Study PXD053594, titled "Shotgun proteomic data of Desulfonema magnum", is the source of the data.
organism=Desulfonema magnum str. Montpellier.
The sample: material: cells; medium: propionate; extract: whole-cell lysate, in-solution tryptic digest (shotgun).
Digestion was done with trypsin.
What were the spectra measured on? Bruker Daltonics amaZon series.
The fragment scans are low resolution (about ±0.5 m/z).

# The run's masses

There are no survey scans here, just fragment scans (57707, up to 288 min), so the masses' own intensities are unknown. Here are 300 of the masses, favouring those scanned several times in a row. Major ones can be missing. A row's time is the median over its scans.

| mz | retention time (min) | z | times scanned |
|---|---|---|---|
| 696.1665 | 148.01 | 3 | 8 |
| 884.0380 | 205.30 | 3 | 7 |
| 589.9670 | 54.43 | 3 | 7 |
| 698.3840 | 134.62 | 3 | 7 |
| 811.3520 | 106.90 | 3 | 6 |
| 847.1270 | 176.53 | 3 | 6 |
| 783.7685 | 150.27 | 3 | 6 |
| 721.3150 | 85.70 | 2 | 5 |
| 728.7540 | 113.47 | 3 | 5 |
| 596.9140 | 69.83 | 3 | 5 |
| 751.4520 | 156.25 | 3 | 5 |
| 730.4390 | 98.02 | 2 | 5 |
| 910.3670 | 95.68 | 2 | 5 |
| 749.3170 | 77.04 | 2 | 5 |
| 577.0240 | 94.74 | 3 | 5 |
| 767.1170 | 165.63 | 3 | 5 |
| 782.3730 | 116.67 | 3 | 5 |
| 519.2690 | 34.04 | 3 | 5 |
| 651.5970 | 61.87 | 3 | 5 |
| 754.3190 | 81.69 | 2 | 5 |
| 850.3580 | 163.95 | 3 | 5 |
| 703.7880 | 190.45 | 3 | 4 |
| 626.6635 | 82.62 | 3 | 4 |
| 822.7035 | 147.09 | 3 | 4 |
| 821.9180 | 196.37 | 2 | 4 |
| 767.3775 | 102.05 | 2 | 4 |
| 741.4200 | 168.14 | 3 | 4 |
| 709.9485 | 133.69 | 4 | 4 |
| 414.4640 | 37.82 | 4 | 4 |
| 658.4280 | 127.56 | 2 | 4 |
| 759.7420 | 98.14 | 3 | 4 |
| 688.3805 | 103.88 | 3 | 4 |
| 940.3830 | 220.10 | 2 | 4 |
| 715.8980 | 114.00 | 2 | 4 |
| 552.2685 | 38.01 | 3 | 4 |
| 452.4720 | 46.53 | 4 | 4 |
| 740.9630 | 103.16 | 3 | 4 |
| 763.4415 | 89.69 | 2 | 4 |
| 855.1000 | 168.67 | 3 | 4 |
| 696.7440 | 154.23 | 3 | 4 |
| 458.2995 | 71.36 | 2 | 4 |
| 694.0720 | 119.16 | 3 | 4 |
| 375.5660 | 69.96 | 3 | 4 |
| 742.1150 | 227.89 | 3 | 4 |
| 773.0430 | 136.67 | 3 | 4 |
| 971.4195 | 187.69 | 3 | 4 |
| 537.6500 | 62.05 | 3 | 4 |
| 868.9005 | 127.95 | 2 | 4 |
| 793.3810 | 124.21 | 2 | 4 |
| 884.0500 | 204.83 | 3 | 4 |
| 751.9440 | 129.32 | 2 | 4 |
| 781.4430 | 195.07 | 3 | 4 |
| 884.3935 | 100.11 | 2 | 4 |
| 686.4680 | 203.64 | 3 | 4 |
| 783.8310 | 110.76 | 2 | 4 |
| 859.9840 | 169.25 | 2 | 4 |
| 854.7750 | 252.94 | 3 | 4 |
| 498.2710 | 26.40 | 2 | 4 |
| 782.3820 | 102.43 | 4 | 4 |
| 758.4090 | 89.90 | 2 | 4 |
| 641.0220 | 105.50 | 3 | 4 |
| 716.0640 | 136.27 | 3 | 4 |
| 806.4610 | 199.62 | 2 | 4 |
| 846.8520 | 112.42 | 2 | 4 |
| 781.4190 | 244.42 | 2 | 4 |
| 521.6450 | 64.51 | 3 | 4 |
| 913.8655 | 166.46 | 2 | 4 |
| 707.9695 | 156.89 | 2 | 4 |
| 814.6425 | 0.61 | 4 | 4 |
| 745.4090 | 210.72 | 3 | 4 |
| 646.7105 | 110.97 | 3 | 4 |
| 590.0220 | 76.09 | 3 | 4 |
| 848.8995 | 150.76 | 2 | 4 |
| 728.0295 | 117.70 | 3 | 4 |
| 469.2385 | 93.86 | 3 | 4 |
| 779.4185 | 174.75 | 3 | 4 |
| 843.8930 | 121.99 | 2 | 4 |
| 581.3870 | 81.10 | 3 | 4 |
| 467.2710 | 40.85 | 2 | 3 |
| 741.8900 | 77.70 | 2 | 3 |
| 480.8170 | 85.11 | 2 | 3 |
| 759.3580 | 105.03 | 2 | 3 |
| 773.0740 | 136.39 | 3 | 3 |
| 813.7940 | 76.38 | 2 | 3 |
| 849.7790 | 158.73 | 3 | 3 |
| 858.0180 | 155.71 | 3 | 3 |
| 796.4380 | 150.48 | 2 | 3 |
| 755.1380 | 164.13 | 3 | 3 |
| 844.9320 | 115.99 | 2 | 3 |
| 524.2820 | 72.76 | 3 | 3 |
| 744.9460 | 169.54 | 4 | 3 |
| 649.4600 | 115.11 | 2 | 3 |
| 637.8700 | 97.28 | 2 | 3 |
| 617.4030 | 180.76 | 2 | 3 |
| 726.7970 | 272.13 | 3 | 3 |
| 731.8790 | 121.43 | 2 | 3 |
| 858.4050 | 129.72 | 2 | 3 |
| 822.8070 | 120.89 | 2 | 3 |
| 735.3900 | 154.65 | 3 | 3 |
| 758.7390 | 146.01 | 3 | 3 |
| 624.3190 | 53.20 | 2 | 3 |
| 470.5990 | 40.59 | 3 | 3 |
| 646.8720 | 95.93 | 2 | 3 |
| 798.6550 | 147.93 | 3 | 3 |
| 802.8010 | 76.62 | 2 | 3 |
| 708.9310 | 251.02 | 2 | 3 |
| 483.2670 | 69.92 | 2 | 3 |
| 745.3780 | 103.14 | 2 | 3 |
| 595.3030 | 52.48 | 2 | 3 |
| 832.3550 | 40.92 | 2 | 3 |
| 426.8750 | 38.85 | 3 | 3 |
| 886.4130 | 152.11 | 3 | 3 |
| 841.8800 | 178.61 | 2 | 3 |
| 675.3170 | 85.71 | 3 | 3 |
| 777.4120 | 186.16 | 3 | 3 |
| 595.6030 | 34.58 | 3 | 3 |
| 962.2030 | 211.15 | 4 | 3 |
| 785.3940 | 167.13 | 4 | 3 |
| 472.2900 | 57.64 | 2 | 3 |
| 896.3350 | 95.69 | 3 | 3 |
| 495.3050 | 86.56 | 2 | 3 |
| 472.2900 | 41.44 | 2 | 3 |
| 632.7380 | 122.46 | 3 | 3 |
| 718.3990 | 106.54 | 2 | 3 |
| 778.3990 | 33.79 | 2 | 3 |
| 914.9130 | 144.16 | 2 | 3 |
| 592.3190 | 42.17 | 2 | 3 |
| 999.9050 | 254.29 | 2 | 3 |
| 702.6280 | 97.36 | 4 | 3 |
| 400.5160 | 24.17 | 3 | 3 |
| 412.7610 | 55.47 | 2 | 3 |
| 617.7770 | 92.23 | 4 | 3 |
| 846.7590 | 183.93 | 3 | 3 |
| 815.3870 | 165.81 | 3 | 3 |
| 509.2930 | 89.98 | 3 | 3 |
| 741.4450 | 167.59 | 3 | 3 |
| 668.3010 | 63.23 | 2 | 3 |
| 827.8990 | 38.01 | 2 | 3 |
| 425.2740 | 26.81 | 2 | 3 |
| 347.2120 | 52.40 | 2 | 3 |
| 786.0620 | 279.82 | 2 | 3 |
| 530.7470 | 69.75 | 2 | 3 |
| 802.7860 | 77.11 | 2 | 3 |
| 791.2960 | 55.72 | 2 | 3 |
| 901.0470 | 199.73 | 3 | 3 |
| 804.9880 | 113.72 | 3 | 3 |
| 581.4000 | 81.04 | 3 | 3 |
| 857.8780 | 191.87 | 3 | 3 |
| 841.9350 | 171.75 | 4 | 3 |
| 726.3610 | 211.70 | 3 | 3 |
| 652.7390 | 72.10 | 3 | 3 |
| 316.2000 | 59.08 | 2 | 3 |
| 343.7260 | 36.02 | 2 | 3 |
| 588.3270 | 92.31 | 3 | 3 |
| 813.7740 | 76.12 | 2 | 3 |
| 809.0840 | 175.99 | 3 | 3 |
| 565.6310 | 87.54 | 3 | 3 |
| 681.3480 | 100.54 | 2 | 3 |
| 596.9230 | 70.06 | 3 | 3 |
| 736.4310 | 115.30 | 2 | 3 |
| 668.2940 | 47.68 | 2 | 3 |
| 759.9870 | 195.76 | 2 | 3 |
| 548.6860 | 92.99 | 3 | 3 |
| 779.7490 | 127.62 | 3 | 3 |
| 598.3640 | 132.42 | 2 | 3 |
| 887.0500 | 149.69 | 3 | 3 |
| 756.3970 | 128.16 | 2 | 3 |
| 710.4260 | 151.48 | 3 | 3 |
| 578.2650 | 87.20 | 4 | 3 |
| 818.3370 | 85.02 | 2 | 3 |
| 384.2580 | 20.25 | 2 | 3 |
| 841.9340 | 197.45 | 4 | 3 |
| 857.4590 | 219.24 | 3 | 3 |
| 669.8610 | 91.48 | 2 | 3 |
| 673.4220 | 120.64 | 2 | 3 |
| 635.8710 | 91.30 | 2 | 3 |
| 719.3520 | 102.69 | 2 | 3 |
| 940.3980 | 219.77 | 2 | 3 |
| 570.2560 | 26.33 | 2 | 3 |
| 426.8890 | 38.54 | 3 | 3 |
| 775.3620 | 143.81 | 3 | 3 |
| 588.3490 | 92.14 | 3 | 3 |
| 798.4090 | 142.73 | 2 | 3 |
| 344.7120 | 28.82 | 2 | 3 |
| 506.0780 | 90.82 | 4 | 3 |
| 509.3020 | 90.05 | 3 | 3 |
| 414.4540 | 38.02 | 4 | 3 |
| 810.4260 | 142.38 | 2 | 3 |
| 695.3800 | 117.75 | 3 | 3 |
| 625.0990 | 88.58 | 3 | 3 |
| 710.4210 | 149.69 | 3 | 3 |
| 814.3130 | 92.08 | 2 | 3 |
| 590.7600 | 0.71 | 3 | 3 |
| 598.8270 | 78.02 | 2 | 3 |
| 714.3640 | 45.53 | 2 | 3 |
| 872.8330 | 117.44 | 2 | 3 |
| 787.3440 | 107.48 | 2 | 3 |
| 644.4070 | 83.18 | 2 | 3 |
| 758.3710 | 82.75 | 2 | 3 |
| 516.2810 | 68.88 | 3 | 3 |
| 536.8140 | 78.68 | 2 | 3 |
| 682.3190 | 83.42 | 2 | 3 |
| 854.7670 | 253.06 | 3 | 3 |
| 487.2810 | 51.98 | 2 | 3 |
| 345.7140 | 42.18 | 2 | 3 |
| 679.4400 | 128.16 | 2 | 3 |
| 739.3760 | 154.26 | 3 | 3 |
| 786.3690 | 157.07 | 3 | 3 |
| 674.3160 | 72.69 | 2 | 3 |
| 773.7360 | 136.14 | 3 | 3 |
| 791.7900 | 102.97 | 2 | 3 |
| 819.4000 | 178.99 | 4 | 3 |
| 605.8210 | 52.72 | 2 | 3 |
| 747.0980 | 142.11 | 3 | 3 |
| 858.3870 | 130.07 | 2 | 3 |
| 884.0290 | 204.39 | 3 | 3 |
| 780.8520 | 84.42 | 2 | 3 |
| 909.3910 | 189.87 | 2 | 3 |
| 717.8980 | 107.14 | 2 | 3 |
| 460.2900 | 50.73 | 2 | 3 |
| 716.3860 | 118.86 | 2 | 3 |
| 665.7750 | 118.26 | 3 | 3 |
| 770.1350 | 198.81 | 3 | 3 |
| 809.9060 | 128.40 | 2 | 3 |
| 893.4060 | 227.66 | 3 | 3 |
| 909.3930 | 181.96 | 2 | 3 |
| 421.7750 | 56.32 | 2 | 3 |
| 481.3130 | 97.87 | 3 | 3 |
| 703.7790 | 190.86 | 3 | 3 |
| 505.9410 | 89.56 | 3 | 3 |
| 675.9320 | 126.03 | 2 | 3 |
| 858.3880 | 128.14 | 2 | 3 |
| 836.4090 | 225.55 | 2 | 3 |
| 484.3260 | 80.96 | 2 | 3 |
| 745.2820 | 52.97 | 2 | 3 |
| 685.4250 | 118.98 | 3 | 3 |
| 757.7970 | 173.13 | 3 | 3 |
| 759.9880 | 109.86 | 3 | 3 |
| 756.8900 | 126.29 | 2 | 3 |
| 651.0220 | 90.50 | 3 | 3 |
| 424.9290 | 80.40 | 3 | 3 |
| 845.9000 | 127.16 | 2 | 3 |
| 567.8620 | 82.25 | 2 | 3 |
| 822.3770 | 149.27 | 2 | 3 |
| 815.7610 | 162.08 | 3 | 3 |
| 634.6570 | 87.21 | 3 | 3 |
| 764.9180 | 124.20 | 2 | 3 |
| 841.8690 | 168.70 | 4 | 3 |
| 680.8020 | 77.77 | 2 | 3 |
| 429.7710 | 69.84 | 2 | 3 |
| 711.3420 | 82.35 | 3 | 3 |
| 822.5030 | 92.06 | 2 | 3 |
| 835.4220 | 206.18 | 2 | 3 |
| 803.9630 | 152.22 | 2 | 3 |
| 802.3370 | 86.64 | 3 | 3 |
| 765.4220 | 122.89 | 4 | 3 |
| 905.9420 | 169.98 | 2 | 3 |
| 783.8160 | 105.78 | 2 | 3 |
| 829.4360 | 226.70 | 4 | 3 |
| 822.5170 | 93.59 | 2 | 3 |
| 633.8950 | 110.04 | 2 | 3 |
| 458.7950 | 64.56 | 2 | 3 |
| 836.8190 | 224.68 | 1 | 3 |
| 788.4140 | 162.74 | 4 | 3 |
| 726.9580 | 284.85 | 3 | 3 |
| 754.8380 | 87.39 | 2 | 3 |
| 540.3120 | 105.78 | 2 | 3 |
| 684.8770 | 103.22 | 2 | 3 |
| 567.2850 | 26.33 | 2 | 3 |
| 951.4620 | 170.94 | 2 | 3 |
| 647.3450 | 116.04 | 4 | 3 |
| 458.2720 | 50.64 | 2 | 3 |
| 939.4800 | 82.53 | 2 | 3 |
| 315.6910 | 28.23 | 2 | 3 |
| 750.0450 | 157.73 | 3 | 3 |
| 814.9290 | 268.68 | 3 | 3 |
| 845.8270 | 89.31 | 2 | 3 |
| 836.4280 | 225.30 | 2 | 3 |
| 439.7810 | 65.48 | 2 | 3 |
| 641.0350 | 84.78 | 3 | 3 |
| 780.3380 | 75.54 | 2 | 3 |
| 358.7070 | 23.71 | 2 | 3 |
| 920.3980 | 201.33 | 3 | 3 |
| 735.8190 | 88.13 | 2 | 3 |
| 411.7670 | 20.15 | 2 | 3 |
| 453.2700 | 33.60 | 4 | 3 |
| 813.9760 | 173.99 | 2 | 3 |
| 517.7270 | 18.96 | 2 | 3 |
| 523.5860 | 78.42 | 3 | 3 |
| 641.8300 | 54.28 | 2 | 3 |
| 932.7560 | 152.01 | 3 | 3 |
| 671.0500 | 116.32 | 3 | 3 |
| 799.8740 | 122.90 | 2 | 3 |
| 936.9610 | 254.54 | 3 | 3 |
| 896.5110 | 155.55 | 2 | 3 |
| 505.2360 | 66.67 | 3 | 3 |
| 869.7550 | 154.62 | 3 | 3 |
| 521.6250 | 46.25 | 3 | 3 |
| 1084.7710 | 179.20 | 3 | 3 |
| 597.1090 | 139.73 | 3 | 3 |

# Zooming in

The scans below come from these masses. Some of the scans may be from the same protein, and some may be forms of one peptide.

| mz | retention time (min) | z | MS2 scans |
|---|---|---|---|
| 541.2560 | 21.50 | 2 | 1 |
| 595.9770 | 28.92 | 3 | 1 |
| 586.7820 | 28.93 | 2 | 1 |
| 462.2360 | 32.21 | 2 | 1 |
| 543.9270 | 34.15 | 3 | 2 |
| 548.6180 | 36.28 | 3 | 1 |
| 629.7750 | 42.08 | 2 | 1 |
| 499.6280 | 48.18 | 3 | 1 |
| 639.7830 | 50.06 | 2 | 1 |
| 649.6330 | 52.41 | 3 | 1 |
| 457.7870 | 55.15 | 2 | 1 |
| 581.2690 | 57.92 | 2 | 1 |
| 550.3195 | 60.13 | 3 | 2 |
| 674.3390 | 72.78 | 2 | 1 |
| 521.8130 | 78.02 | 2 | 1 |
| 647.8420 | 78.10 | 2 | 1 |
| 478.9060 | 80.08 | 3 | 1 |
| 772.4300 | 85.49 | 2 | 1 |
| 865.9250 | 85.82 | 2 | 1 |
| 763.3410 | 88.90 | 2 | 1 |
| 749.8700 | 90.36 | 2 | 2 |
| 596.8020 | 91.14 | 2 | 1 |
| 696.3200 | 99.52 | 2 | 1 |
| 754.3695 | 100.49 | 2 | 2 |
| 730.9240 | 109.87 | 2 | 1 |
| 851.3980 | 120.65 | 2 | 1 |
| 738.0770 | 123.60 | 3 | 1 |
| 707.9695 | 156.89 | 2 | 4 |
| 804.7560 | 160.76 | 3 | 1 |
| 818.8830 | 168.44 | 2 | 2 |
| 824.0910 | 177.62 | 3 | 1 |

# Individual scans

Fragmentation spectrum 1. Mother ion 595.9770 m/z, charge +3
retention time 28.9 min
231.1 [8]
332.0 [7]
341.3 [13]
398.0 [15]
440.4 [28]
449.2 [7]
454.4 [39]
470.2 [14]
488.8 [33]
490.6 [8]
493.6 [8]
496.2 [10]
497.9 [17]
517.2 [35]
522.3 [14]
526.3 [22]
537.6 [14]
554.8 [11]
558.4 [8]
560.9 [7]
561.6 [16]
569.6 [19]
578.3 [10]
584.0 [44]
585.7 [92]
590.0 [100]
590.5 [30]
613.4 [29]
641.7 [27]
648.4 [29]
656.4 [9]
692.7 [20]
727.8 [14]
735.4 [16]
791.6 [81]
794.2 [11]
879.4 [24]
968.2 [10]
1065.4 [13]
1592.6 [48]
Assignments: y7 = 648.4; y8 +S = 735.4; y10 +SG = 879.4; y10++ = 440.4; b7++ = 341.3; b8 +I = 794.2; b8++ = 398.0; b9++ +I = 454.4; b10++ +S = 497.9; b11++ +G = 526.3; b12++ +S = 569.6; b13++ +S = 613.4; b14++ +G = 641.7; b15++ +T = 692.7; b16++ +A = 727.8; b17++ +Q = 791.6; b10-H2O++ = 488.8; b11-H2O++ = 517.2; b12-H2O++ = 560.9; p-H2O+++ = 590.0
Interpretation: RMGHAGAIISGSSGTAQGK, confident, 99%
Source protein: Succinate--CoA ligase [ADP-forming] subunit alpha (sucD2, A0A975GRA7)

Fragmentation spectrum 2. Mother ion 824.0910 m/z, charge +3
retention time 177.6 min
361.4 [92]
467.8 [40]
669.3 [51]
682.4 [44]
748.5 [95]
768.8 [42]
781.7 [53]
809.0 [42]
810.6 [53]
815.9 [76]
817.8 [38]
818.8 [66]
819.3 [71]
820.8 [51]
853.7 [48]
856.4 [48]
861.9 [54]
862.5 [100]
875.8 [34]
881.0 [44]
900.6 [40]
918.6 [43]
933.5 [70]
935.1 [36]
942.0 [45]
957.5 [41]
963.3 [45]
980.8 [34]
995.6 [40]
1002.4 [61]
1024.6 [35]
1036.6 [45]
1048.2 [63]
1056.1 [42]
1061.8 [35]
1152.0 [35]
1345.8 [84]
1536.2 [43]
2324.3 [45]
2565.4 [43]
Assignments: y3 +TLK = 361.4; y6 +C[Carbamidomethyl]NL = 748.5; y7++ +W = 467.8; y11 = 1345.8; b14++ = 669.3; b17++ +EAW = 861.9; b18++ +C[Carbamidomethyl] = 942.0; b22 = 2324.3
Interpretation: AGIGVSALVDELPNEAWC[Carbamidomethyl]NLTLK, probable, 90%
Source protein: DUF5666 domain-containing protein (dnm_004990, A0A975BFF6)

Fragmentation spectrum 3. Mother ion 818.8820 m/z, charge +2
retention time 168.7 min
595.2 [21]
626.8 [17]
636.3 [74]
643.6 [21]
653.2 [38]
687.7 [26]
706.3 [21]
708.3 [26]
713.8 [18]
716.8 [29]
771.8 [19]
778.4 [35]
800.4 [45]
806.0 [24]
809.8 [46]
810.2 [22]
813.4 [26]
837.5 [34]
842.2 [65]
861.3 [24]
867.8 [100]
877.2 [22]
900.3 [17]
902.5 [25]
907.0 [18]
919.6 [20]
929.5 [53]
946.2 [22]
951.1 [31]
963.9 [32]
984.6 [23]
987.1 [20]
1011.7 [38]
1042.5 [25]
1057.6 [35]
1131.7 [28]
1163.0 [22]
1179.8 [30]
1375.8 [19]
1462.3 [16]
Assignments: y5 = 653.2; y6 +F = 800.4; y7 +E = 929.5; y8 +L = 1042.5; b5 = 595.2; b7 +LE = 837.5; b8 +F = 984.6; b9 +F = 1131.7; b11 +DE = 1375.8; p-H2O++ = 809.8
Interpretation: GFYQVLEFFDESR, confident, 99%
Source protein: Acyl-CoA dehydrogenase (acdA4, A0A975BXT1)

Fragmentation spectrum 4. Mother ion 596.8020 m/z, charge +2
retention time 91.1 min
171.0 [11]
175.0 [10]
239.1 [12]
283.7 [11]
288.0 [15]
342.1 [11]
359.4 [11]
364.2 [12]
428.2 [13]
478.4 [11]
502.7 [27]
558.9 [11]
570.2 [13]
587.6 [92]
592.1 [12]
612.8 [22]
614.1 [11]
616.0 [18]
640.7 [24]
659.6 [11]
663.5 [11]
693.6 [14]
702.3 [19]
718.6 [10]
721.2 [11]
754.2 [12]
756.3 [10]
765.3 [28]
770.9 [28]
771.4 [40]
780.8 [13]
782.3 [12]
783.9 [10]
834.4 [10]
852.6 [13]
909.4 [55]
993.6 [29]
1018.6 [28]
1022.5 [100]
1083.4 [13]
Assignments: y1 +R = 175.0; y2 +L = 288.0; y3 +A = 359.4; y6 +C[Carbamidomethyl]DM = 765.3; y7 +S = 852.6; y8 +G = 909.4; y9 +L = 1022.5; b2 +GI = 171.0; b5 +LGS = 428.2; b8 +C[Carbamidomethyl]DM = 834.4; b10 +AL = 1018.6; b6-H2O = 570.2; p-H2O++ = 587.6
Interpretation: GILGSC[Carbamidomethyl]DMALR, confident, 99%
Source protein: 4Fe-4S dicluster domain-containing protein (dnm_036640, A0A975GNC4)

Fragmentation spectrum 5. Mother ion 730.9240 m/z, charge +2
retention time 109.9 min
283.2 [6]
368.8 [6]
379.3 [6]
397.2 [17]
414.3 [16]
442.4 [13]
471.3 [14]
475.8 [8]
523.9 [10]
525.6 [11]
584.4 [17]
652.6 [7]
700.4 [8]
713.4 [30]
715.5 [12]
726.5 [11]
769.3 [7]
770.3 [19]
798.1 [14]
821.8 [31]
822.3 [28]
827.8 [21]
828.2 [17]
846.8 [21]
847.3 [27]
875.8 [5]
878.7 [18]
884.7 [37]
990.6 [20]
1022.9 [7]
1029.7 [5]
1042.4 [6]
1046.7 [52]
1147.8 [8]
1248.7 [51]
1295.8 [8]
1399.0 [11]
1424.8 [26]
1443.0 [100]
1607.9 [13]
Assignments: y4 = 414.3; y5 +G = 471.3; y6 +L = 584.4; y7 +M = 715.5; y8 +Y = 878.7; y10 +PA = 1046.7; y10++ = 523.9; y11 +T = 1147.8; y12 +T = 1248.7; b9 = 990.6; b4-H2O or y4-NH3 = 397.2
Interpretation: IVTTPAYMLGPGIK, confident, 99%
Source protein: Glyoxalase domain-containing protein (dnm_089880, A0A975GT98)

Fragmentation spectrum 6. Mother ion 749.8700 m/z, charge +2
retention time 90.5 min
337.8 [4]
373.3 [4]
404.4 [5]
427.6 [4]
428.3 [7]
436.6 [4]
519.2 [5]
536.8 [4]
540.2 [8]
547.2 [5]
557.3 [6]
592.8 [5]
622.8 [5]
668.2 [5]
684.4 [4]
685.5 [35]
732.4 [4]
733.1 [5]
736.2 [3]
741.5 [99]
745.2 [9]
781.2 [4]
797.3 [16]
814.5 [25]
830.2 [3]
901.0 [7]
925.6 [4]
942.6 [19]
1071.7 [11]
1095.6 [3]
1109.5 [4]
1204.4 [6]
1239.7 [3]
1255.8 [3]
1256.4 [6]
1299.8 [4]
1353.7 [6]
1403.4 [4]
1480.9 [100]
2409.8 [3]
Assignments: y3 +LLK = 373.3; y6 +PQS = 685.5; y7 +E = 814.5; y8 +Q = 942.6; y9 +E = 1071.7; y10++ +L = 592.8; y11 +A = 1255.8; b4 = 428.3; b5 +E = 557.3; b11 = 1239.7; y8-NH3 = 925.6; y12-NH3 = 1353.7; b5-NH3 = 540.2; b6-NH3 = 668.2; b7-NH3 = 797.3; b10-NH3 = 1109.5
Interpretation: QDALEQEPQSLLK, confident, 99%
Source protein: Amphi-Trp domain-containing protein (dnm_097330, A0A975GTZ9)

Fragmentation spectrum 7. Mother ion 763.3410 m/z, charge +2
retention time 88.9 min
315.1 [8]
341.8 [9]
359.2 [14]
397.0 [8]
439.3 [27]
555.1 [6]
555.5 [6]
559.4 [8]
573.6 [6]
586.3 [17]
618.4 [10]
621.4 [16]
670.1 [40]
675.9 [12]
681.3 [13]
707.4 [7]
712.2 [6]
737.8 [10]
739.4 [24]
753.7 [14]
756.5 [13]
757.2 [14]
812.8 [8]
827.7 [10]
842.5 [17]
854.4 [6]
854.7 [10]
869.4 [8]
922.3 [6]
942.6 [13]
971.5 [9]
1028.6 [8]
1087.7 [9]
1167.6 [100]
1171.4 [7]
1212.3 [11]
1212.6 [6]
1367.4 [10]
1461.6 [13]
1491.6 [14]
Assignments: y3 +YEK = 439.3; y4 +F = 586.3; y7 +NAA = 842.5; y8 +E = 971.5; y10 +PV = 1167.6; y12++ +GD = 670.1; b4 = 359.2; b6 +PV = 555.1; b9 +ENA = 869.4
Interpretation: DAGDPVENAAFYEK, confident, 99%
Source protein: Imidazole glycerol phosphate synthase subunit HisF (hisF1, A0A975BFP6)

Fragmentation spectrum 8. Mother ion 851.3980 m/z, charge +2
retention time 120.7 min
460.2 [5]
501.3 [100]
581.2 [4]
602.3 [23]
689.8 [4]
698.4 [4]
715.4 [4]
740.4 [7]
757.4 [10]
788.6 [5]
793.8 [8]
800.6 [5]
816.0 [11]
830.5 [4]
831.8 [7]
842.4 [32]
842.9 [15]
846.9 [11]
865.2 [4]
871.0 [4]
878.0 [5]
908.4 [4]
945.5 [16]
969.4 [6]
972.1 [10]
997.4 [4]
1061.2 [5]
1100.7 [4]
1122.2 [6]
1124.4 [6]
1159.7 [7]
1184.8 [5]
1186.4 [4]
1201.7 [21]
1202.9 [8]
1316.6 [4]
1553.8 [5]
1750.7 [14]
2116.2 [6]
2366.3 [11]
Assignments: none
Interpretation: unknown

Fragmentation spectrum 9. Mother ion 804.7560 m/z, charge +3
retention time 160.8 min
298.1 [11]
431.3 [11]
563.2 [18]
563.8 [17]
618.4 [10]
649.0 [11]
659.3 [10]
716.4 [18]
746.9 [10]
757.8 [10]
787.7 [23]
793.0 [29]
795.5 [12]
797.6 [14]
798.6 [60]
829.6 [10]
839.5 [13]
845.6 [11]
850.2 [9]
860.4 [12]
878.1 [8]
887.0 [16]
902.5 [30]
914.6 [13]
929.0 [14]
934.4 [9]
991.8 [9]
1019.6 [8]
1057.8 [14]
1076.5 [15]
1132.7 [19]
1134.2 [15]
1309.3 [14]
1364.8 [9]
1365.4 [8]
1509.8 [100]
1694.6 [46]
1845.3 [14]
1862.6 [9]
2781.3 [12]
Assignments: y4 = 431.3; y6 +DL = 659.3; y7 +G = 716.4; y8 +W = 902.5; y19++ = 1057.8; b3 +LAI = 298.1; b12++ = 649.0; b14 +NV = 1509.8; b17++ +WGD = 934.4; b19++ +LG = 1019.6; b20++ +L = 1076.5; y15-H2O++ = 850.2; b15-H2O++ = 839.5; p-H2O+++ = 798.6
Interpretation: LAIVGLKEEDIDNVWGDLGLNK as its M+1 isotope, probable, 90% or LAIVGLKEEDIDN[Deamidated]VWGDLGLNK, unlikely, 5%
Deamidation and a 13C precursor both add about 1 Da.
Source protein: Nitrite/sulfite reductase (dnm_009930, A0A975GKT0)

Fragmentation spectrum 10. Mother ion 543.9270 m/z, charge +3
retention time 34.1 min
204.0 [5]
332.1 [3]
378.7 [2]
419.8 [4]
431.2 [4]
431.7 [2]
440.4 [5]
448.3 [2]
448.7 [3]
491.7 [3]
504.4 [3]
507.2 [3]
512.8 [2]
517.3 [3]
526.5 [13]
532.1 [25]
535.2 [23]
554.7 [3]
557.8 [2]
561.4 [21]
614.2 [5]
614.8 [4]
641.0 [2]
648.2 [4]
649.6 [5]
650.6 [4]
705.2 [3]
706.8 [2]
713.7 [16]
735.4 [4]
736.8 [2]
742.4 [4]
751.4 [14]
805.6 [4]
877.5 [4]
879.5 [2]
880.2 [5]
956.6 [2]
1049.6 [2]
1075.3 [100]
Against scan 1, the neutral mass is about 156.15 Da lighter. Shared peaks include scan 1's y7, y8, y10 and y10++. Shifted by that mass, divided by the ion's charge: that scan's b10++ to 419.8 (b9++ here), b11++ to 448.3 (b10++ here), b12++ to 491.7 (b11++ here), b13++ to 535.2 (b12++ here), b15++ to 614.2 (b14++ here).
Assignments: y2 +GK = 204.0; y3 +Q = 332.1; y5 +TA = 504.4; y6 +G = 561.4; y7 +S = 648.2; y8 +S = 735.4; y10 +SG = 879.5; y10++ = 440.4; b8 = 751.4; b9++ +S = 419.8; b10++ +G = 448.3; b11++ +S = 491.7; b12++ +S = 535.2; b14++ +GT = 614.2; b16++ +AQ = 713.7; b17++ +G = 742.4; y10-H2O++ = 431.2; b6-H2O = 507.2; b12-H2O++ = 526.5
Interpretation: MGHAGAIISGSSGTAQGK, confident, 99%
Source protein: Succinate--CoA ligase [ADP-forming] subunit alpha (sucD2, A0A975GRA7)

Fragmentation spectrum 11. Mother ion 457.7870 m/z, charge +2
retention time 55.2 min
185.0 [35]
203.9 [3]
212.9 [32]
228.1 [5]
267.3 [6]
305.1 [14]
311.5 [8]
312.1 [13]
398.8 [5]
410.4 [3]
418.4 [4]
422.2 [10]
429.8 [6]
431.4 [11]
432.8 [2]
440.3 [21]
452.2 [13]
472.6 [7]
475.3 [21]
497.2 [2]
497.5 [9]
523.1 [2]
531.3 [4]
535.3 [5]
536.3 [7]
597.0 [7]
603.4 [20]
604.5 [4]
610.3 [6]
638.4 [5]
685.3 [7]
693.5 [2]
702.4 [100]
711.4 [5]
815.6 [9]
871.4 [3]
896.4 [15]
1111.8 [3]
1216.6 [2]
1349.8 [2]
Assignments: y3 +TGK = 305.1; y4 +I = 418.4; y5 +G = 475.3; y6 +Q = 603.4; y7 +V = 702.4; y8 +L = 815.6; b2 +VL = 212.9; b3 +V = 312.1; b4 +Q = 440.3; b5 +G = 497.5; b6 +I = 610.3; b7 +T = 711.4; y7-NH3 = 685.3; b4-H2O = 422.2; b7-H2O = 693.5; a2 = 185.0; y6 13C = 604.5
Interpretation: VLVQGITGK, confident, 99%
Source protein: Succinate--CoA ligase [ADP-forming] subunit alpha (sucD2, A0A975GRA7)

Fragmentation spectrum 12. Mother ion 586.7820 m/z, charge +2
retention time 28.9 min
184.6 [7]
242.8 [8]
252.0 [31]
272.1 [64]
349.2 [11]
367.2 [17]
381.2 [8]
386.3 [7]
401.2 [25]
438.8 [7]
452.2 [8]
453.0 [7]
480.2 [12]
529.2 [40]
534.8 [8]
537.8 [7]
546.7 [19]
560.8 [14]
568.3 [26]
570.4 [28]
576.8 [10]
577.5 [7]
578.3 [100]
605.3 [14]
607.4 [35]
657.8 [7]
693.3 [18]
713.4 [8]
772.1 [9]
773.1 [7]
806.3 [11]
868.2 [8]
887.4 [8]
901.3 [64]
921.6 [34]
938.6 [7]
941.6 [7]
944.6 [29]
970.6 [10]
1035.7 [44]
Assignments: y2 +PR = 272.1; y3 +E = 401.2; y5 +YE = 693.3; y6 +I = 806.3; y7 +D = 921.6; y8 +N = 1035.7; b2 +HN = 252.0; b3 +D = 367.2; b4 +I = 480.2; b6 +YE = 772.1; b7 +E = 901.3; b3-H2O = 349.2; a4 or y7-H2O++ = 452.2
Interpretation: HNDIYEEPR, confident, 99%
Source protein: Heterodisulfide reductase, subunit B (bamD, A0A975BSJ4)

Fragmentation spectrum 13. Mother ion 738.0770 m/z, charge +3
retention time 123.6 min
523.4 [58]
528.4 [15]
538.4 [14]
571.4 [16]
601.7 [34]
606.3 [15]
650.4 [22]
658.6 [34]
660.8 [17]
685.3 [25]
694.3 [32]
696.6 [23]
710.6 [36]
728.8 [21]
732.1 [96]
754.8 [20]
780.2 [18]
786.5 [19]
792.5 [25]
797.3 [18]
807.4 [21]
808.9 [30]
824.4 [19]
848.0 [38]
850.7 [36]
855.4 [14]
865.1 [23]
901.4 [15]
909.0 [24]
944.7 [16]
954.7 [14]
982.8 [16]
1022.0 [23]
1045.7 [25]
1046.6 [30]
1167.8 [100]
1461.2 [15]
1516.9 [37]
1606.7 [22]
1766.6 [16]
Assignments: y6 = 606.3; y8 +SV = 792.5; y11 +PGV = 1045.7; y11++ = 523.4; y12++ +R = 601.7; y13++ +D = 658.6; y14++ +A = 694.3; y15 +E = 1516.9; y16++ +V = 808.9; y17++ +L = 865.1; y20++ +SLI = 1022.0; b7 = 696.6; b11 = 1167.8; b15++ = 754.8; b19++ = 954.7; p-H2O+++ = 732.1
Interpretation: GISLILVEADRPGVSVSDVGTK, confident, 99%
Source protein: Acyl-CoA dehydrogenase (acdA4, A0A975BXT1)

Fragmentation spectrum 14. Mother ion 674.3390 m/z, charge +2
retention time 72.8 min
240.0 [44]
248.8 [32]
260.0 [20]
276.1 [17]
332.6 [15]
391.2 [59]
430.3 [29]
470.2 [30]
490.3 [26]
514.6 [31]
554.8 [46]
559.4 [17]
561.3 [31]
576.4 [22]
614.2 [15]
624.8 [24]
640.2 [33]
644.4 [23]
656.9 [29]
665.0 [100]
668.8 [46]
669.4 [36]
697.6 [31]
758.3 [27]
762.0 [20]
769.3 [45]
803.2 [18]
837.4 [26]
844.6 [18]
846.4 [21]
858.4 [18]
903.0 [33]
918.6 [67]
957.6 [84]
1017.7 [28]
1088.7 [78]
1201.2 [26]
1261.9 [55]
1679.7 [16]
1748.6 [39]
Assignments: y2 +EK = 276.1; y3 +D = 391.2; y4 +V = 490.3; y5 +A = 561.3; y7 +EI = 803.2; y8 +D = 918.6; y9 +V = 1017.7; y10 +A = 1088.7; y11++ +C[Carbamidomethyl] = 624.8; b2 +VC[Carbamidomethyl] = 260.0; b4 +AV = 430.3; b8 = 858.4; b9 +V = 957.6; p-H2O++ = 665.0
Interpretation: VC[Carbamidomethyl]AVDEIAVDEK, confident, 99%
Source protein: Glyoxalase domain-containing protein (dnm_089880, A0A975GT98)

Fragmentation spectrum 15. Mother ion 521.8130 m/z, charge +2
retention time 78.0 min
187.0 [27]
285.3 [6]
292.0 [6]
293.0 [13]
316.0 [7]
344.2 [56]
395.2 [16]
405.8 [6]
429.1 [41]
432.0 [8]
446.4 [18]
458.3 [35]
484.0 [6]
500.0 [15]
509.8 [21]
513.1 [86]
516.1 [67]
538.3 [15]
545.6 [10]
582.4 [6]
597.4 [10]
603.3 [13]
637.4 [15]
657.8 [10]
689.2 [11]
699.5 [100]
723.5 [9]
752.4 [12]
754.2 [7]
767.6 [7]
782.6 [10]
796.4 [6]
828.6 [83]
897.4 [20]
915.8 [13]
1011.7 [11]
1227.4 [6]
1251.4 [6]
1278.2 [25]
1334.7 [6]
Assignments: y4 = 446.4; y5 +V = 545.6; y7 +PG = 699.5; y8 +E = 828.6; b3 +TLE = 344.2; b6 +PGV = 597.4; y8-H2O++ = 405.8; p-H2O++ = 513.1
Interpretation: TLEPGVVSLK, likely, 65%
Source protein: DUF5666 domain-containing protein (dnm_004990, A0A975BFF6), if the peptide is right

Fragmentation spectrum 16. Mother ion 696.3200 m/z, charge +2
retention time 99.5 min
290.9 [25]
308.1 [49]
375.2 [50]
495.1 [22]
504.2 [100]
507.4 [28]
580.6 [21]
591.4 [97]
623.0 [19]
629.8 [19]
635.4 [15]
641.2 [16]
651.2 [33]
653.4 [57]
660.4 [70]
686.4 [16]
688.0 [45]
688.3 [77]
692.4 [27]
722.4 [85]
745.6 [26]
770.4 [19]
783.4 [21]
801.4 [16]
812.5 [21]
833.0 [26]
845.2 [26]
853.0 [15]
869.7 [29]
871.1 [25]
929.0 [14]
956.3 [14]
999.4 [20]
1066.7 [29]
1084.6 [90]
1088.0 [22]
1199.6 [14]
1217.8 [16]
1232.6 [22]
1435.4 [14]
Assignments: y3 +LSR = 375.2; y4 +E = 504.2; y5 +S = 591.4; y6 +M = 722.4; y7 +F = 869.7; y8 +S = 956.3; y9 +Q = 1084.6; y10++ +C[Carbamidomethyl] = 623.0; b2 +FC[Carbamidomethyl] = 308.1; b6 = 801.4; b10 = 1217.8; y9-H2O = 1066.7; b5-NH3 = 653.4; b6-H2O = 783.4; b8-H2O = 999.4; b10-H2O = 1199.6
Interpretation: FC[Carbamidomethyl]QSFMSELSR, confident, 99%
Source protein: Glutamate dehydrogenase (gdhA, A0A975BRN9)

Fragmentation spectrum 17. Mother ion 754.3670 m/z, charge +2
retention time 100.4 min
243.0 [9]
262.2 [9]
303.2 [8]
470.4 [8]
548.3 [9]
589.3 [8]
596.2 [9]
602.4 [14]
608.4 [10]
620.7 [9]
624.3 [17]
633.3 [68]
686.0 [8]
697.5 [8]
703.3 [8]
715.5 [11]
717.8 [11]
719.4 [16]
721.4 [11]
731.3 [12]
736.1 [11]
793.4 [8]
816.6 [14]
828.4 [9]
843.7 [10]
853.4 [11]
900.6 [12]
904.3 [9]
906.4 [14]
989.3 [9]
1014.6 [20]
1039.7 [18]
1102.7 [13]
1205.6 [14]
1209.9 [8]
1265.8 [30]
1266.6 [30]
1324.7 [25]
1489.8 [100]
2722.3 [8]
Assignments: y3 +GVK = 303.2; y6 +DAL = 602.4; y7 +L = 715.5; y8 +Q = 843.7; y9 +G = 900.6; y11 +SD = 1102.7; y12 +Y = 1265.8; y12++ = 633.3; b2 +IE = 243.0; b5 +YSD = 608.4; b7 +GQ = 793.4; b8 +L = 906.4; b11 +DAL = 1205.6; y5-NH3 = 470.4; y7-H2O = 697.5; y12-H2O++ = 624.3; y12 13C = 1266.6
Interpretation: IEYSDGQLDALGVK, confident, 99%
Source protein: Bacterial repeat domain-containing protein (dnm_093410, A0A975GTL6)

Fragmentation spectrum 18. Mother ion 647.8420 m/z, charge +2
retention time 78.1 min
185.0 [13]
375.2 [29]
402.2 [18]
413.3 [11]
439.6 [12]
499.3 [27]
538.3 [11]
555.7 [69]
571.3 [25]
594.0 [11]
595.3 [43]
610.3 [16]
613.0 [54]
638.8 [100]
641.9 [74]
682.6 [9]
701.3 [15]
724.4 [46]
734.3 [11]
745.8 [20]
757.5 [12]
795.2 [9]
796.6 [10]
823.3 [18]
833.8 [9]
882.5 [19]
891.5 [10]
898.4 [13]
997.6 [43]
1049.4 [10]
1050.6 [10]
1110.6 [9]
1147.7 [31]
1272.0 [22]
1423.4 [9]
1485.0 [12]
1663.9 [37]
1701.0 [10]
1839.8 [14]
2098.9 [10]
Assignments: y3 +EVK = 375.2; y4 +Y = 538.3; y5 +G = 595.3; y6 +E = 724.4; y7 +A = 795.2; y8 +S = 882.5; y9 +D = 997.6; y9++ = 499.3; y10 +I = 1110.6; y10++ = 555.7; b2 +AI = 185.0; b4 +ID = 413.3; b6 +SA = 571.3; b8 +EG = 757.5; b10 +YE = 1049.4; p-H2O++ = 638.8
Interpretation: AIIDSAEGYEVK, confident, 99%
Source protein: Bacterial repeat domain-containing protein (dnm_093410, A0A975GTL6)

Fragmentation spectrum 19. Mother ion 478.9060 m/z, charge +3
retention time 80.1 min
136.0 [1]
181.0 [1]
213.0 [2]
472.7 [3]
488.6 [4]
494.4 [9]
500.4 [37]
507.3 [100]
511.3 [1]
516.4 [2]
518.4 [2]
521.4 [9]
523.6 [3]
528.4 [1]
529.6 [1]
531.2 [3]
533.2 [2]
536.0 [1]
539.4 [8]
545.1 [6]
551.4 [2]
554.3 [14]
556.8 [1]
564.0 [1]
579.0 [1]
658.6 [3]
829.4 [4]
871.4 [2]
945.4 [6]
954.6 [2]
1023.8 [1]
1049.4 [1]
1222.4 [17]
Assignments: y4 = 521.4; y7 +GHN = 829.4; y8++ +D = 472.7; y9++ +Y = 554.3; y10 +D = 1222.4; b2 +VL = 213.0; y9-H2O++ = 545.1; imm. Y = 136.0
Interpretation: VLDYDGHNIFNK, probable, 90%
Source protein: Uncharacterized protein (dnm_085790, A0A975BWI1)

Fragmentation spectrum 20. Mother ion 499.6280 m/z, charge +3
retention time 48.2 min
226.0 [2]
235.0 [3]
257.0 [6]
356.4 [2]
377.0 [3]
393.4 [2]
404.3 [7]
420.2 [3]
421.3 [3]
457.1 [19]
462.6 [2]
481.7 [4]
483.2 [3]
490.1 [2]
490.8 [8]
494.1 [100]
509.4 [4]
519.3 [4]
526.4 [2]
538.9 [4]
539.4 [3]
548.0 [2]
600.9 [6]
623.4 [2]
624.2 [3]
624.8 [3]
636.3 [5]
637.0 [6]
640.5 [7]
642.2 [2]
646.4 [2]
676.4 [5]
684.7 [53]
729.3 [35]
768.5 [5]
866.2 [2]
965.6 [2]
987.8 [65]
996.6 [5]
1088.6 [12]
Assignments: y3 +TQR = 404.3; y4 +D = 519.3; y6 +PL = 729.3; y10++ = 600.9; y11++ +A = 636.3; y12++ +P = 684.7; y12+++ = 457.1; b5 = 509.4; b6 +M = 640.5; b7 +K = 768.5; b9++ +PL = 490.1; p-H2O+++ = 494.1
Interpretation: KPALVMKPLDTQR, confident, 99%
Source protein: Pyruvate:ferredoxin oxidoreductase (por1, A0A975BMI6)

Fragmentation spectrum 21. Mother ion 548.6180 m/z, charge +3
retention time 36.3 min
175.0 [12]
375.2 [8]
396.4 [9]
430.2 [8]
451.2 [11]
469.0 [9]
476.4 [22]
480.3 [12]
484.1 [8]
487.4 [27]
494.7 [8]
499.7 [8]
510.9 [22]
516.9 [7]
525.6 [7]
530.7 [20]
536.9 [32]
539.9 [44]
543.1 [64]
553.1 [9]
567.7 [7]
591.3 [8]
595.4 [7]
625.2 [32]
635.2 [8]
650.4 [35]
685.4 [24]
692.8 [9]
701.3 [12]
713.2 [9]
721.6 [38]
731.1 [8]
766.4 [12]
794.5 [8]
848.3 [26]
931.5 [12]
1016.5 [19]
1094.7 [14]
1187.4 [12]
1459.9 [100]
Assignments: y8 = 685.4; y10++ +NH = 469.0; y11++ +L = 525.6; y12+++ +H = 396.4; y13++ +L = 650.4; y14 +C[Carbamidomethyl] = 1459.9; y14+++ = 487.4; y15++ +A = 766.4; y15+++ = 510.9; b5 = 595.4; b8++ +LNH = 480.3; b9 +G = 1016.5; b10++ +G = 536.9; b14++ = 701.3; b9-H2O++ = 499.7; a4 = 430.2; a7 = 794.5; b13-H2O++ or b13-NH3++ = 635.2; p-H2O+++ = 543.1
Interpretation: LAC[Carbamidomethyl]LHLNHGGAAANPK, confident, 99%
Source protein: NADH:flavin oxidoreductase family protein (dnm_035140, A0A975GN75)

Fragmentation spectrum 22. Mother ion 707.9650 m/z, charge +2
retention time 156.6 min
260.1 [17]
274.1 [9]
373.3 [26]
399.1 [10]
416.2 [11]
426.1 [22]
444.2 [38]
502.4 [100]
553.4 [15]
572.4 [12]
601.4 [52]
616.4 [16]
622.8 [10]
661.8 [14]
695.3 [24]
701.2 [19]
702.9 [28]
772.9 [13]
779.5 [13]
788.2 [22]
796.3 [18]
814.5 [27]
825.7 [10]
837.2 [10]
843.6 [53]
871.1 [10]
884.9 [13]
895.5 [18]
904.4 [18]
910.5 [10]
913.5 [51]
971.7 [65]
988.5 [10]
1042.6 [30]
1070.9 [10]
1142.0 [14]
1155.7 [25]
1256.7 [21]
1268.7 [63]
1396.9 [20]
Assignments: none
Interpretation: unassigned

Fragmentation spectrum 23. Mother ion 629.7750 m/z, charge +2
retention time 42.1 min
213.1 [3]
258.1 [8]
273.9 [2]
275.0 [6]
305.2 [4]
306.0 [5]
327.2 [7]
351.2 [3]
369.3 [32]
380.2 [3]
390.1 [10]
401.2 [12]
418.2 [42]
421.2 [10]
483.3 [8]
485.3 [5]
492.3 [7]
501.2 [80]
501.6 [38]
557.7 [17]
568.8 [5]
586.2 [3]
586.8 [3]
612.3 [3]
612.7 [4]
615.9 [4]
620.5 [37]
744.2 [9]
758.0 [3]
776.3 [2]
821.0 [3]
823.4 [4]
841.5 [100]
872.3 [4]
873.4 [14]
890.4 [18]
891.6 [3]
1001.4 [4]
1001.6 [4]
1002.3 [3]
Assignments: y3 +PPR = 369.3; y4 +N = 483.3; y6 +TC[Carbamidomethyl] = 744.2; y7 +P = 841.5; y7++ = 421.2; y8 +C[Carbamidomethyl] = 1001.4; y8++ = 501.2; y9++ +L = 557.7; y10++ +G = 586.2; b3 +SGL = 258.1; b4 +C[Carbamidomethyl] = 418.2; b7 +PTC[Carbamidomethyl] = 776.3; b8 +N = 890.4; y3-H2O = 351.2; y7-H2O = 823.4; y8-H2O++ = 492.3; b8-H2O = 872.3; b8-NH3 = 873.4; a4 = 390.1; p-H2O++ = 620.5
Interpretation: SGLC[Carbamidomethyl]PTC[Carbamidomethyl]NPPR, confident, 99%
Source protein: DUF5666 domain-containing protein (dnm_004990, A0A975BFF6)

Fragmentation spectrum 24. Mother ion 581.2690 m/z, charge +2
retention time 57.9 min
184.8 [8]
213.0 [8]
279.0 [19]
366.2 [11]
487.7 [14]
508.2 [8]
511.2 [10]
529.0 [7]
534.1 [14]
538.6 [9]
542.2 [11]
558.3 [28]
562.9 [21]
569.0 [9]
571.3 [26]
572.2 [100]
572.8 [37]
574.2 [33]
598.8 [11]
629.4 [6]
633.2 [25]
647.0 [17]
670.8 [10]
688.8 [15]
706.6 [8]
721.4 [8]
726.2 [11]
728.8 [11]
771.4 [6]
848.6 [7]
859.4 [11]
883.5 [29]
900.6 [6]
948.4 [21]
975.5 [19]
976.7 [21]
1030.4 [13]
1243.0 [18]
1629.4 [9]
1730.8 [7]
Assignments: y5 = 534.1; y6 +V = 633.2; y8 +SY = 883.5; y9 +F = 1030.4; b2 +MF = 279.0; b3 +S = 366.2; b4 +Y = 529.0; b4-H2O = 511.2; p-H2O++ = 572.2
Interpretation: MFSYVENSGK, probable, 85%
Source protein: Cell division protein FtsZ (ftsZ, A0A975GK29)

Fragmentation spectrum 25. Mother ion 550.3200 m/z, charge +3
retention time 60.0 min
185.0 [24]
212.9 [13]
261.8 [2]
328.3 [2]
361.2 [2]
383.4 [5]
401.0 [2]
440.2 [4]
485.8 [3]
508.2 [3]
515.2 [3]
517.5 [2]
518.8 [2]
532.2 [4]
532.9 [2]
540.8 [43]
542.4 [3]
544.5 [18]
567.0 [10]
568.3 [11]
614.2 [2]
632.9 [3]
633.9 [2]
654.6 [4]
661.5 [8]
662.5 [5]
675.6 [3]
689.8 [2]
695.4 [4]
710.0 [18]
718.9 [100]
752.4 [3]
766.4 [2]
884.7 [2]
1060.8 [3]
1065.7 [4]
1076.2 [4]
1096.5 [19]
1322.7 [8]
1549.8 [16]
Assignments: y7++ = 383.4; y10++ +IVS = 532.9; y11++ +A = 568.3; y12++ +E = 632.9; y13++ +G = 661.5; y14++ +D = 718.9; y15 +L = 1549.8; b2 +VL = 212.9; b3 +D = 328.3; b9 = 884.7; y14-H2O++ = 710.0; y15-H2O++ = 766.4; a2 = 185.0; p-H2O+++ = 544.5
Interpretation: VLDGEAIVSAPKPPKK, confident, 99%
Source protein: Dehydratase domain-containing protein, MaoC-like (dnm_047770, A0A975BNJ6)

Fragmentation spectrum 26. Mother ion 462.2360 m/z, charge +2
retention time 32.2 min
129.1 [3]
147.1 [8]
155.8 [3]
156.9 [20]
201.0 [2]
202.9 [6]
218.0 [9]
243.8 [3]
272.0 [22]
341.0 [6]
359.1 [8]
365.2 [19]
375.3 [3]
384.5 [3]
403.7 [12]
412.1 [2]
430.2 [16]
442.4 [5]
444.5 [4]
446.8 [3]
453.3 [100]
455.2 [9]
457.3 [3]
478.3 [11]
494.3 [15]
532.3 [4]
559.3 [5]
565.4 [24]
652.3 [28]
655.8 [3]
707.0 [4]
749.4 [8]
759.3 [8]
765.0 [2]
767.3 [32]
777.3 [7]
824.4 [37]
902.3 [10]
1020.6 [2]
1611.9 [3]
Assignments: y1 +K = 147.1; y2 +A = 218.0; y3 +F = 365.2; y4 +E = 494.3; y5 +A = 565.4; y6 +S = 652.3; y7 +D = 767.3; y8 +G = 824.4; b3 +VGD = 272.0; b4 +S = 359.1; b5 +A = 430.2; b6 +E = 559.3; b8 +FA = 777.3; y2-NH3 = 201.0; y7-H2O++ = 375.3; y8-H2O++ = 403.7; b4-H2O = 341.0; b5-H2O = 412.1; b8-H2O = 759.3; p-H2O++ = 453.3
Interpretation: VGDSAEFAK, confident, 99%
Source protein: Dehydratase domain-containing protein, MaoC-like (dnm_047770, A0A975BNJ6)

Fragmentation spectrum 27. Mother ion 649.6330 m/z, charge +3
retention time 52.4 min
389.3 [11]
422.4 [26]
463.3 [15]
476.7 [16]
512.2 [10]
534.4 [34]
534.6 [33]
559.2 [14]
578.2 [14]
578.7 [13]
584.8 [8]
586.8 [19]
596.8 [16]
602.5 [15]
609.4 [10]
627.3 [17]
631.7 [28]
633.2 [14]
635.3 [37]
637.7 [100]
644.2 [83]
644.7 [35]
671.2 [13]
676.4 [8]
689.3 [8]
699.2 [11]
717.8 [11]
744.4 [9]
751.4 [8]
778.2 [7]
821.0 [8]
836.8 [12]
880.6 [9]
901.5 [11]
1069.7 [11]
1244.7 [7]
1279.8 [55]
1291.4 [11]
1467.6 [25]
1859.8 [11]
Assignments: y4 = 463.3; y5 +A = 534.4; y6 +T = 635.3; y9 +SSA = 880.6; y11++ +HV = 559.2; y12++ +S = 602.5; y13++ +A = 637.7; y15++ +NL = 751.4; b7 = 744.4; b10++ +SHV = 534.6; b11++ +S = 578.2; b17++ = 836.8; y7-NH3 = 689.3; y17-H2O+++ = 586.8; b15-NH3 = 1467.6; b16-NH3++ = 778.2
Interpretation: NGNC[Carbamidomethyl]NLASHVSSATASTQK, confident, 99%
Source protein: Uncharacterized protein (dnm_019640, A0A975GLM9)

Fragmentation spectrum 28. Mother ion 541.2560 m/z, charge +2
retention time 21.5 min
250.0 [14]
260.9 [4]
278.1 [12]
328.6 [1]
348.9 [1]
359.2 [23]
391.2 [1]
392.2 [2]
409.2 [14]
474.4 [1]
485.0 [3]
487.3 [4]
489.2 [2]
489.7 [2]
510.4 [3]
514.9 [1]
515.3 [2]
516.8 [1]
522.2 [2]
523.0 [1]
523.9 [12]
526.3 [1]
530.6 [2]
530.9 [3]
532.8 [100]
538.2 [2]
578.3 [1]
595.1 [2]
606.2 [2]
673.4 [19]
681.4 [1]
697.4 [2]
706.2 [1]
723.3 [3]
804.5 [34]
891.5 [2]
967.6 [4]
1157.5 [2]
Assignments: y3 +PSR = 359.2; y4 +K = 487.3; y6 +EG = 673.4; y7 +M = 804.5; y8 +Y = 967.6; b2 +NY = 278.1; b3 +M = 409.2; b4 +E = 538.2; b6 +GK = 723.3; b3-H2O = 391.2; a2 = 250.0
Interpretation: NYMEGKPSR, confident, 99%
Source protein: Succinate--CoA ligase [ADP-forming] subunit alpha (sucD2, A0A975GRA7)

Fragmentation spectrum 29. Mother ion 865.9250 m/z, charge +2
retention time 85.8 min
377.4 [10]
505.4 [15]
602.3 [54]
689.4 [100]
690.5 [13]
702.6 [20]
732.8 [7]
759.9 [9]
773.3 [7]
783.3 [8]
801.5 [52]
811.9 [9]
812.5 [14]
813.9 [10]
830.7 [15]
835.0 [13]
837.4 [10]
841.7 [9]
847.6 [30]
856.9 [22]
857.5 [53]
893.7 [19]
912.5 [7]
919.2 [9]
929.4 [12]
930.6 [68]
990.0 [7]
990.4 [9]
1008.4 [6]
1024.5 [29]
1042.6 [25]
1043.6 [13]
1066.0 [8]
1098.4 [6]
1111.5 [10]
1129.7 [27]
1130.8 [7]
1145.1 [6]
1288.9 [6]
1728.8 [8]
Assignments: y3 +TTR = 377.4; y5 +GA = 505.4; y6 +P = 602.3; y7 +S = 689.4; y9 +QI = 930.6; y13 = 1288.9; y14++ +D = 702.6; y15++ +D = 759.9; b8 = 801.5; b9 +Q = 929.4; b10 +I = 1042.6; b11 +S = 1129.7; b8-H2O = 783.3; b10-H2O = 1024.5; b11-H2O = 1111.5; p-H2O++ = 856.9; y7 13C = 690.5; b11 13C = 1130.8
Interpretation: LVDDGSTIQISPGATTR, confident, 99%
Source protein: Acetyl-CoA hydrolase/transferase family protein, GNAT domain-containing (dnm_084330, A0A975GSS6)

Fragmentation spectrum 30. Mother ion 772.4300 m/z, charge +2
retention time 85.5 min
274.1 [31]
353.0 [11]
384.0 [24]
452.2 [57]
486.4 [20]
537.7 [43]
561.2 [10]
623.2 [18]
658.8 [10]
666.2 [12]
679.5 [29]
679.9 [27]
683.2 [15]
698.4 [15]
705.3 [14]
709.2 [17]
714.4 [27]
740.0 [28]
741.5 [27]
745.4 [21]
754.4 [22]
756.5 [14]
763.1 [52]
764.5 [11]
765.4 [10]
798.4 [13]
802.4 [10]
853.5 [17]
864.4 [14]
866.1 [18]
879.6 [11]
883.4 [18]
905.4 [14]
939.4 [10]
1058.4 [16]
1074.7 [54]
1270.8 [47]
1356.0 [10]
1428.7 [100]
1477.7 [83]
Assignments: y2 +VR = 274.1; y4 +PD = 486.4; y5 +H = 623.2; y7 +IQ = 864.4; y9 +PI = 1074.7; y9++ = 537.7; y12++ +PSV = 679.5; y13 +A = 1428.7; b10 = 1058.4; b12 +PD = 1270.8; b4-H2O = 353.0; b5-H2O = 452.2; p-H2O++ = 763.1
Interpretation: DAPSVPIIQHPDVR, confident, 99%
Source protein: Acyl-CoA dehydrogenase (acdA2, A0A975BLY8)

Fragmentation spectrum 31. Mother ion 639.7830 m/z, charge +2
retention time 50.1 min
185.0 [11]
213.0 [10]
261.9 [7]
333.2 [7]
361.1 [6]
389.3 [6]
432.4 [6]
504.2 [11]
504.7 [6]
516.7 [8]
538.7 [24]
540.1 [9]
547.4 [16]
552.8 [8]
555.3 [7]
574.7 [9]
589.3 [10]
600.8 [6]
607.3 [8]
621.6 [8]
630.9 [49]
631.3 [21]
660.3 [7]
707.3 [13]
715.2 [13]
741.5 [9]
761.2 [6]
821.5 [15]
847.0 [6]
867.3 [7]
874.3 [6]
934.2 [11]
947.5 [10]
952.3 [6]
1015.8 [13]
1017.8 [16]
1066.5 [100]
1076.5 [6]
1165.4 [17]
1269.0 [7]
Assignments: y2 +DK = 261.9; y3 +V = 361.1; y4 +A = 432.4; y5 +D = 547.4; y6 +C[Carbamidomethyl] = 707.3; y7 +N = 821.5; y8 +M = 952.3; y9 +N = 1066.5; y10 +V = 1165.4; b2 +IV = 213.0; b5-NH3 = 555.3; b6-NH3 = 715.2; a2 = 185.0; p-H2O++ = 630.9
Interpretation: IVNMNC[Carbamidomethyl]DAVDK, confident, 99%
Source protein: Pyruvate:ferredoxin oxidoreductase (por1, A0A975BMI6)

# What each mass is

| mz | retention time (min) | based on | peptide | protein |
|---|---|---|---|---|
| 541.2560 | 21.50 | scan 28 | NYMEGKPSR | sucD2 |
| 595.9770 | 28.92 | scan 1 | RMGHAGAIISGSSGTAQGK | sucD2 |
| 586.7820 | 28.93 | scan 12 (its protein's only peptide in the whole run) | HNDIYEEPR | bamD (rests on one peptide) |
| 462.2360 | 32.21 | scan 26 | VGDSAEFAK | Dehydratase domain-containing protein, MaoC-like (A0A975BNJ6) |
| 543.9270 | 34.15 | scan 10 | MGHAGAIISGSSGTAQGK | sucD2 |
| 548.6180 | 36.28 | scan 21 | LAC[Carbamidomethyl]LHLNHGGAAANPK | NADH:flavin oxidoreductase family protein (A0A975GN75) |
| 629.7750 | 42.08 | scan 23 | SGLC[Carbamidomethyl]PTC[Carbamidomethyl]NPPR | DUF5666 domain-containing protein (A0A975BFF6) |
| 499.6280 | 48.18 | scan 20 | KPALVMKPLDTQR | por1 |
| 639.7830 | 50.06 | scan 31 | IVNMNC[Carbamidomethyl]DAVDK | por1 |
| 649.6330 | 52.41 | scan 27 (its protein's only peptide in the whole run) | NGNC[Carbamidomethyl]NLASHVSSATASTQK | Uncharacterized protein (A0A975GLM9) (rests on one peptide) |
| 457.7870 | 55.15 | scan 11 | VLVQGITGK | sucD2 |
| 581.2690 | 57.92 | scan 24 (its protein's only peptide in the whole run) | MFSYVENSGK | ftsZ (rests on one peptide) |
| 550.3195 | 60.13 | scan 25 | VLDGEAIVSAPKPPKK | Dehydratase domain-containing protein, MaoC-like (A0A975BNJ6) |
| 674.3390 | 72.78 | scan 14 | VC[Carbamidomethyl]AVDEIAVDEK | Glyoxalase domain-containing protein (A0A975GT98) |
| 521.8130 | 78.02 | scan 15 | TLEPGVVSLK (uncertain) | DUF5666 domain-containing protein (A0A975BFF6), if the peptide is right |
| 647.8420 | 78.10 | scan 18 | AIIDSAEGYEVK | Bacterial repeat domain-containing protein (A0A975GTL6) |
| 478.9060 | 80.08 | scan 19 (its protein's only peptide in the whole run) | VLDYDGHNIFNK | Uncharacterized protein (A0A975BWI1) (rests on one peptide) |
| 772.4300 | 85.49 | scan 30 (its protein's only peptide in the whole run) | DAPSVPIIQHPDVR | acdA2 (rests on one peptide) |
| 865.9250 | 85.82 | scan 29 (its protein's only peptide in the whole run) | LVDDGSTIQISPGATTR | Acetyl-CoA hydrolase/transferase family protein, GNAT domain-containing (A0A975GSS6) (rests on one peptide) |
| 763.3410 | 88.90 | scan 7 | DAGDPVENAAFYEK | hisF1 |
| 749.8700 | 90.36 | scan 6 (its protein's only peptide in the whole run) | QDALEQEPQSLLK | Amphi-Trp domain-containing protein (A0A975GTZ9) (rests on one peptide) |
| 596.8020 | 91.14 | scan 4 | GILGSC[Carbamidomethyl]DMALR | 4Fe-4S dicluster domain-containing protein (A0A975GNC4) |
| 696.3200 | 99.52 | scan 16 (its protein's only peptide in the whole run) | FC[Carbamidomethyl]QSFMSELSR | gdhA (rests on one peptide) |
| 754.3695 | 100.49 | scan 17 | IEYSDGQLDALGVK | Bacterial repeat domain-containing protein (A0A975GTL6) |
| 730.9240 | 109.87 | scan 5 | IVTTPAYMLGPGIK | Glyoxalase domain-containing protein (A0A975GT98) |
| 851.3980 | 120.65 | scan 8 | not assigned | - |
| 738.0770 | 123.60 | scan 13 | GISLILVEADRPGVSVSDVGTK | acdA4 |
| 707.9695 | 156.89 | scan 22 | not assigned | - |
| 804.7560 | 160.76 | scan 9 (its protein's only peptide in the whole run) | LAIVGLKEEDIDNVWGDLGLNK as its M+1 isotope | Nitrite/sulfite reductase (A0A975GKT0) (rests on one peptide) |
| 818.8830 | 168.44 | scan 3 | GFYQVLEFFDESR | acdA4 |
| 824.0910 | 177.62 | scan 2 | AGIGVSALVDELPNEAWC[Carbamidomethyl]NLTLK | DUF5666 domain-containing protein (A0A975BFF6) |

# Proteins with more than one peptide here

- Scans 1, 10, 11 and 28: 4 peptides of Succinate--CoA ligase [ADP-forming] subunit alpha (sucD2, A0A975GRA7). These scans cover residues 11-19, 110-118 and 245-263 of its 290 residues.
- Scans 2 and 23: 2 peptides of DUF5666 domain-containing protein (dnm_004990, A0A975BFF6). These scans cover residues 286-296 and 333-355 of its 435 residues. Scan 15 may belong here too.
- Scans 3 and 13: 2 peptides of Acyl-CoA dehydrogenase (acdA4, A0A975BXT1). These scans cover residues 183-204 and 234-246 of its 385 residues.
- Scans 5 and 14: 2 peptides of Glyoxalase domain-containing protein (dnm_089880, A0A975GT98). These scans cover residues 174-185 and 188-201 of its 218 residues.
- Scans 17 and 18: 2 peptides of Bacterial repeat domain-containing protein (dnm_093410, A0A975GTL6). These scans cover residues 210-223 and 661-672 of its 1828 residues.
- Scans 20 and 31: 2 peptides of Pyruvate:ferredoxin oxidoreductase (por1, A0A975BMI6). These scans cover residues 597-607 and 758-770 of its 1217 residues.
- Scans 25 and 26: 2 peptides of Dehydratase domain-containing protein, MaoC-like (dnm_047770, A0A975BNJ6). These scans cover residues 12-20 and 128-143 of its 143 residues.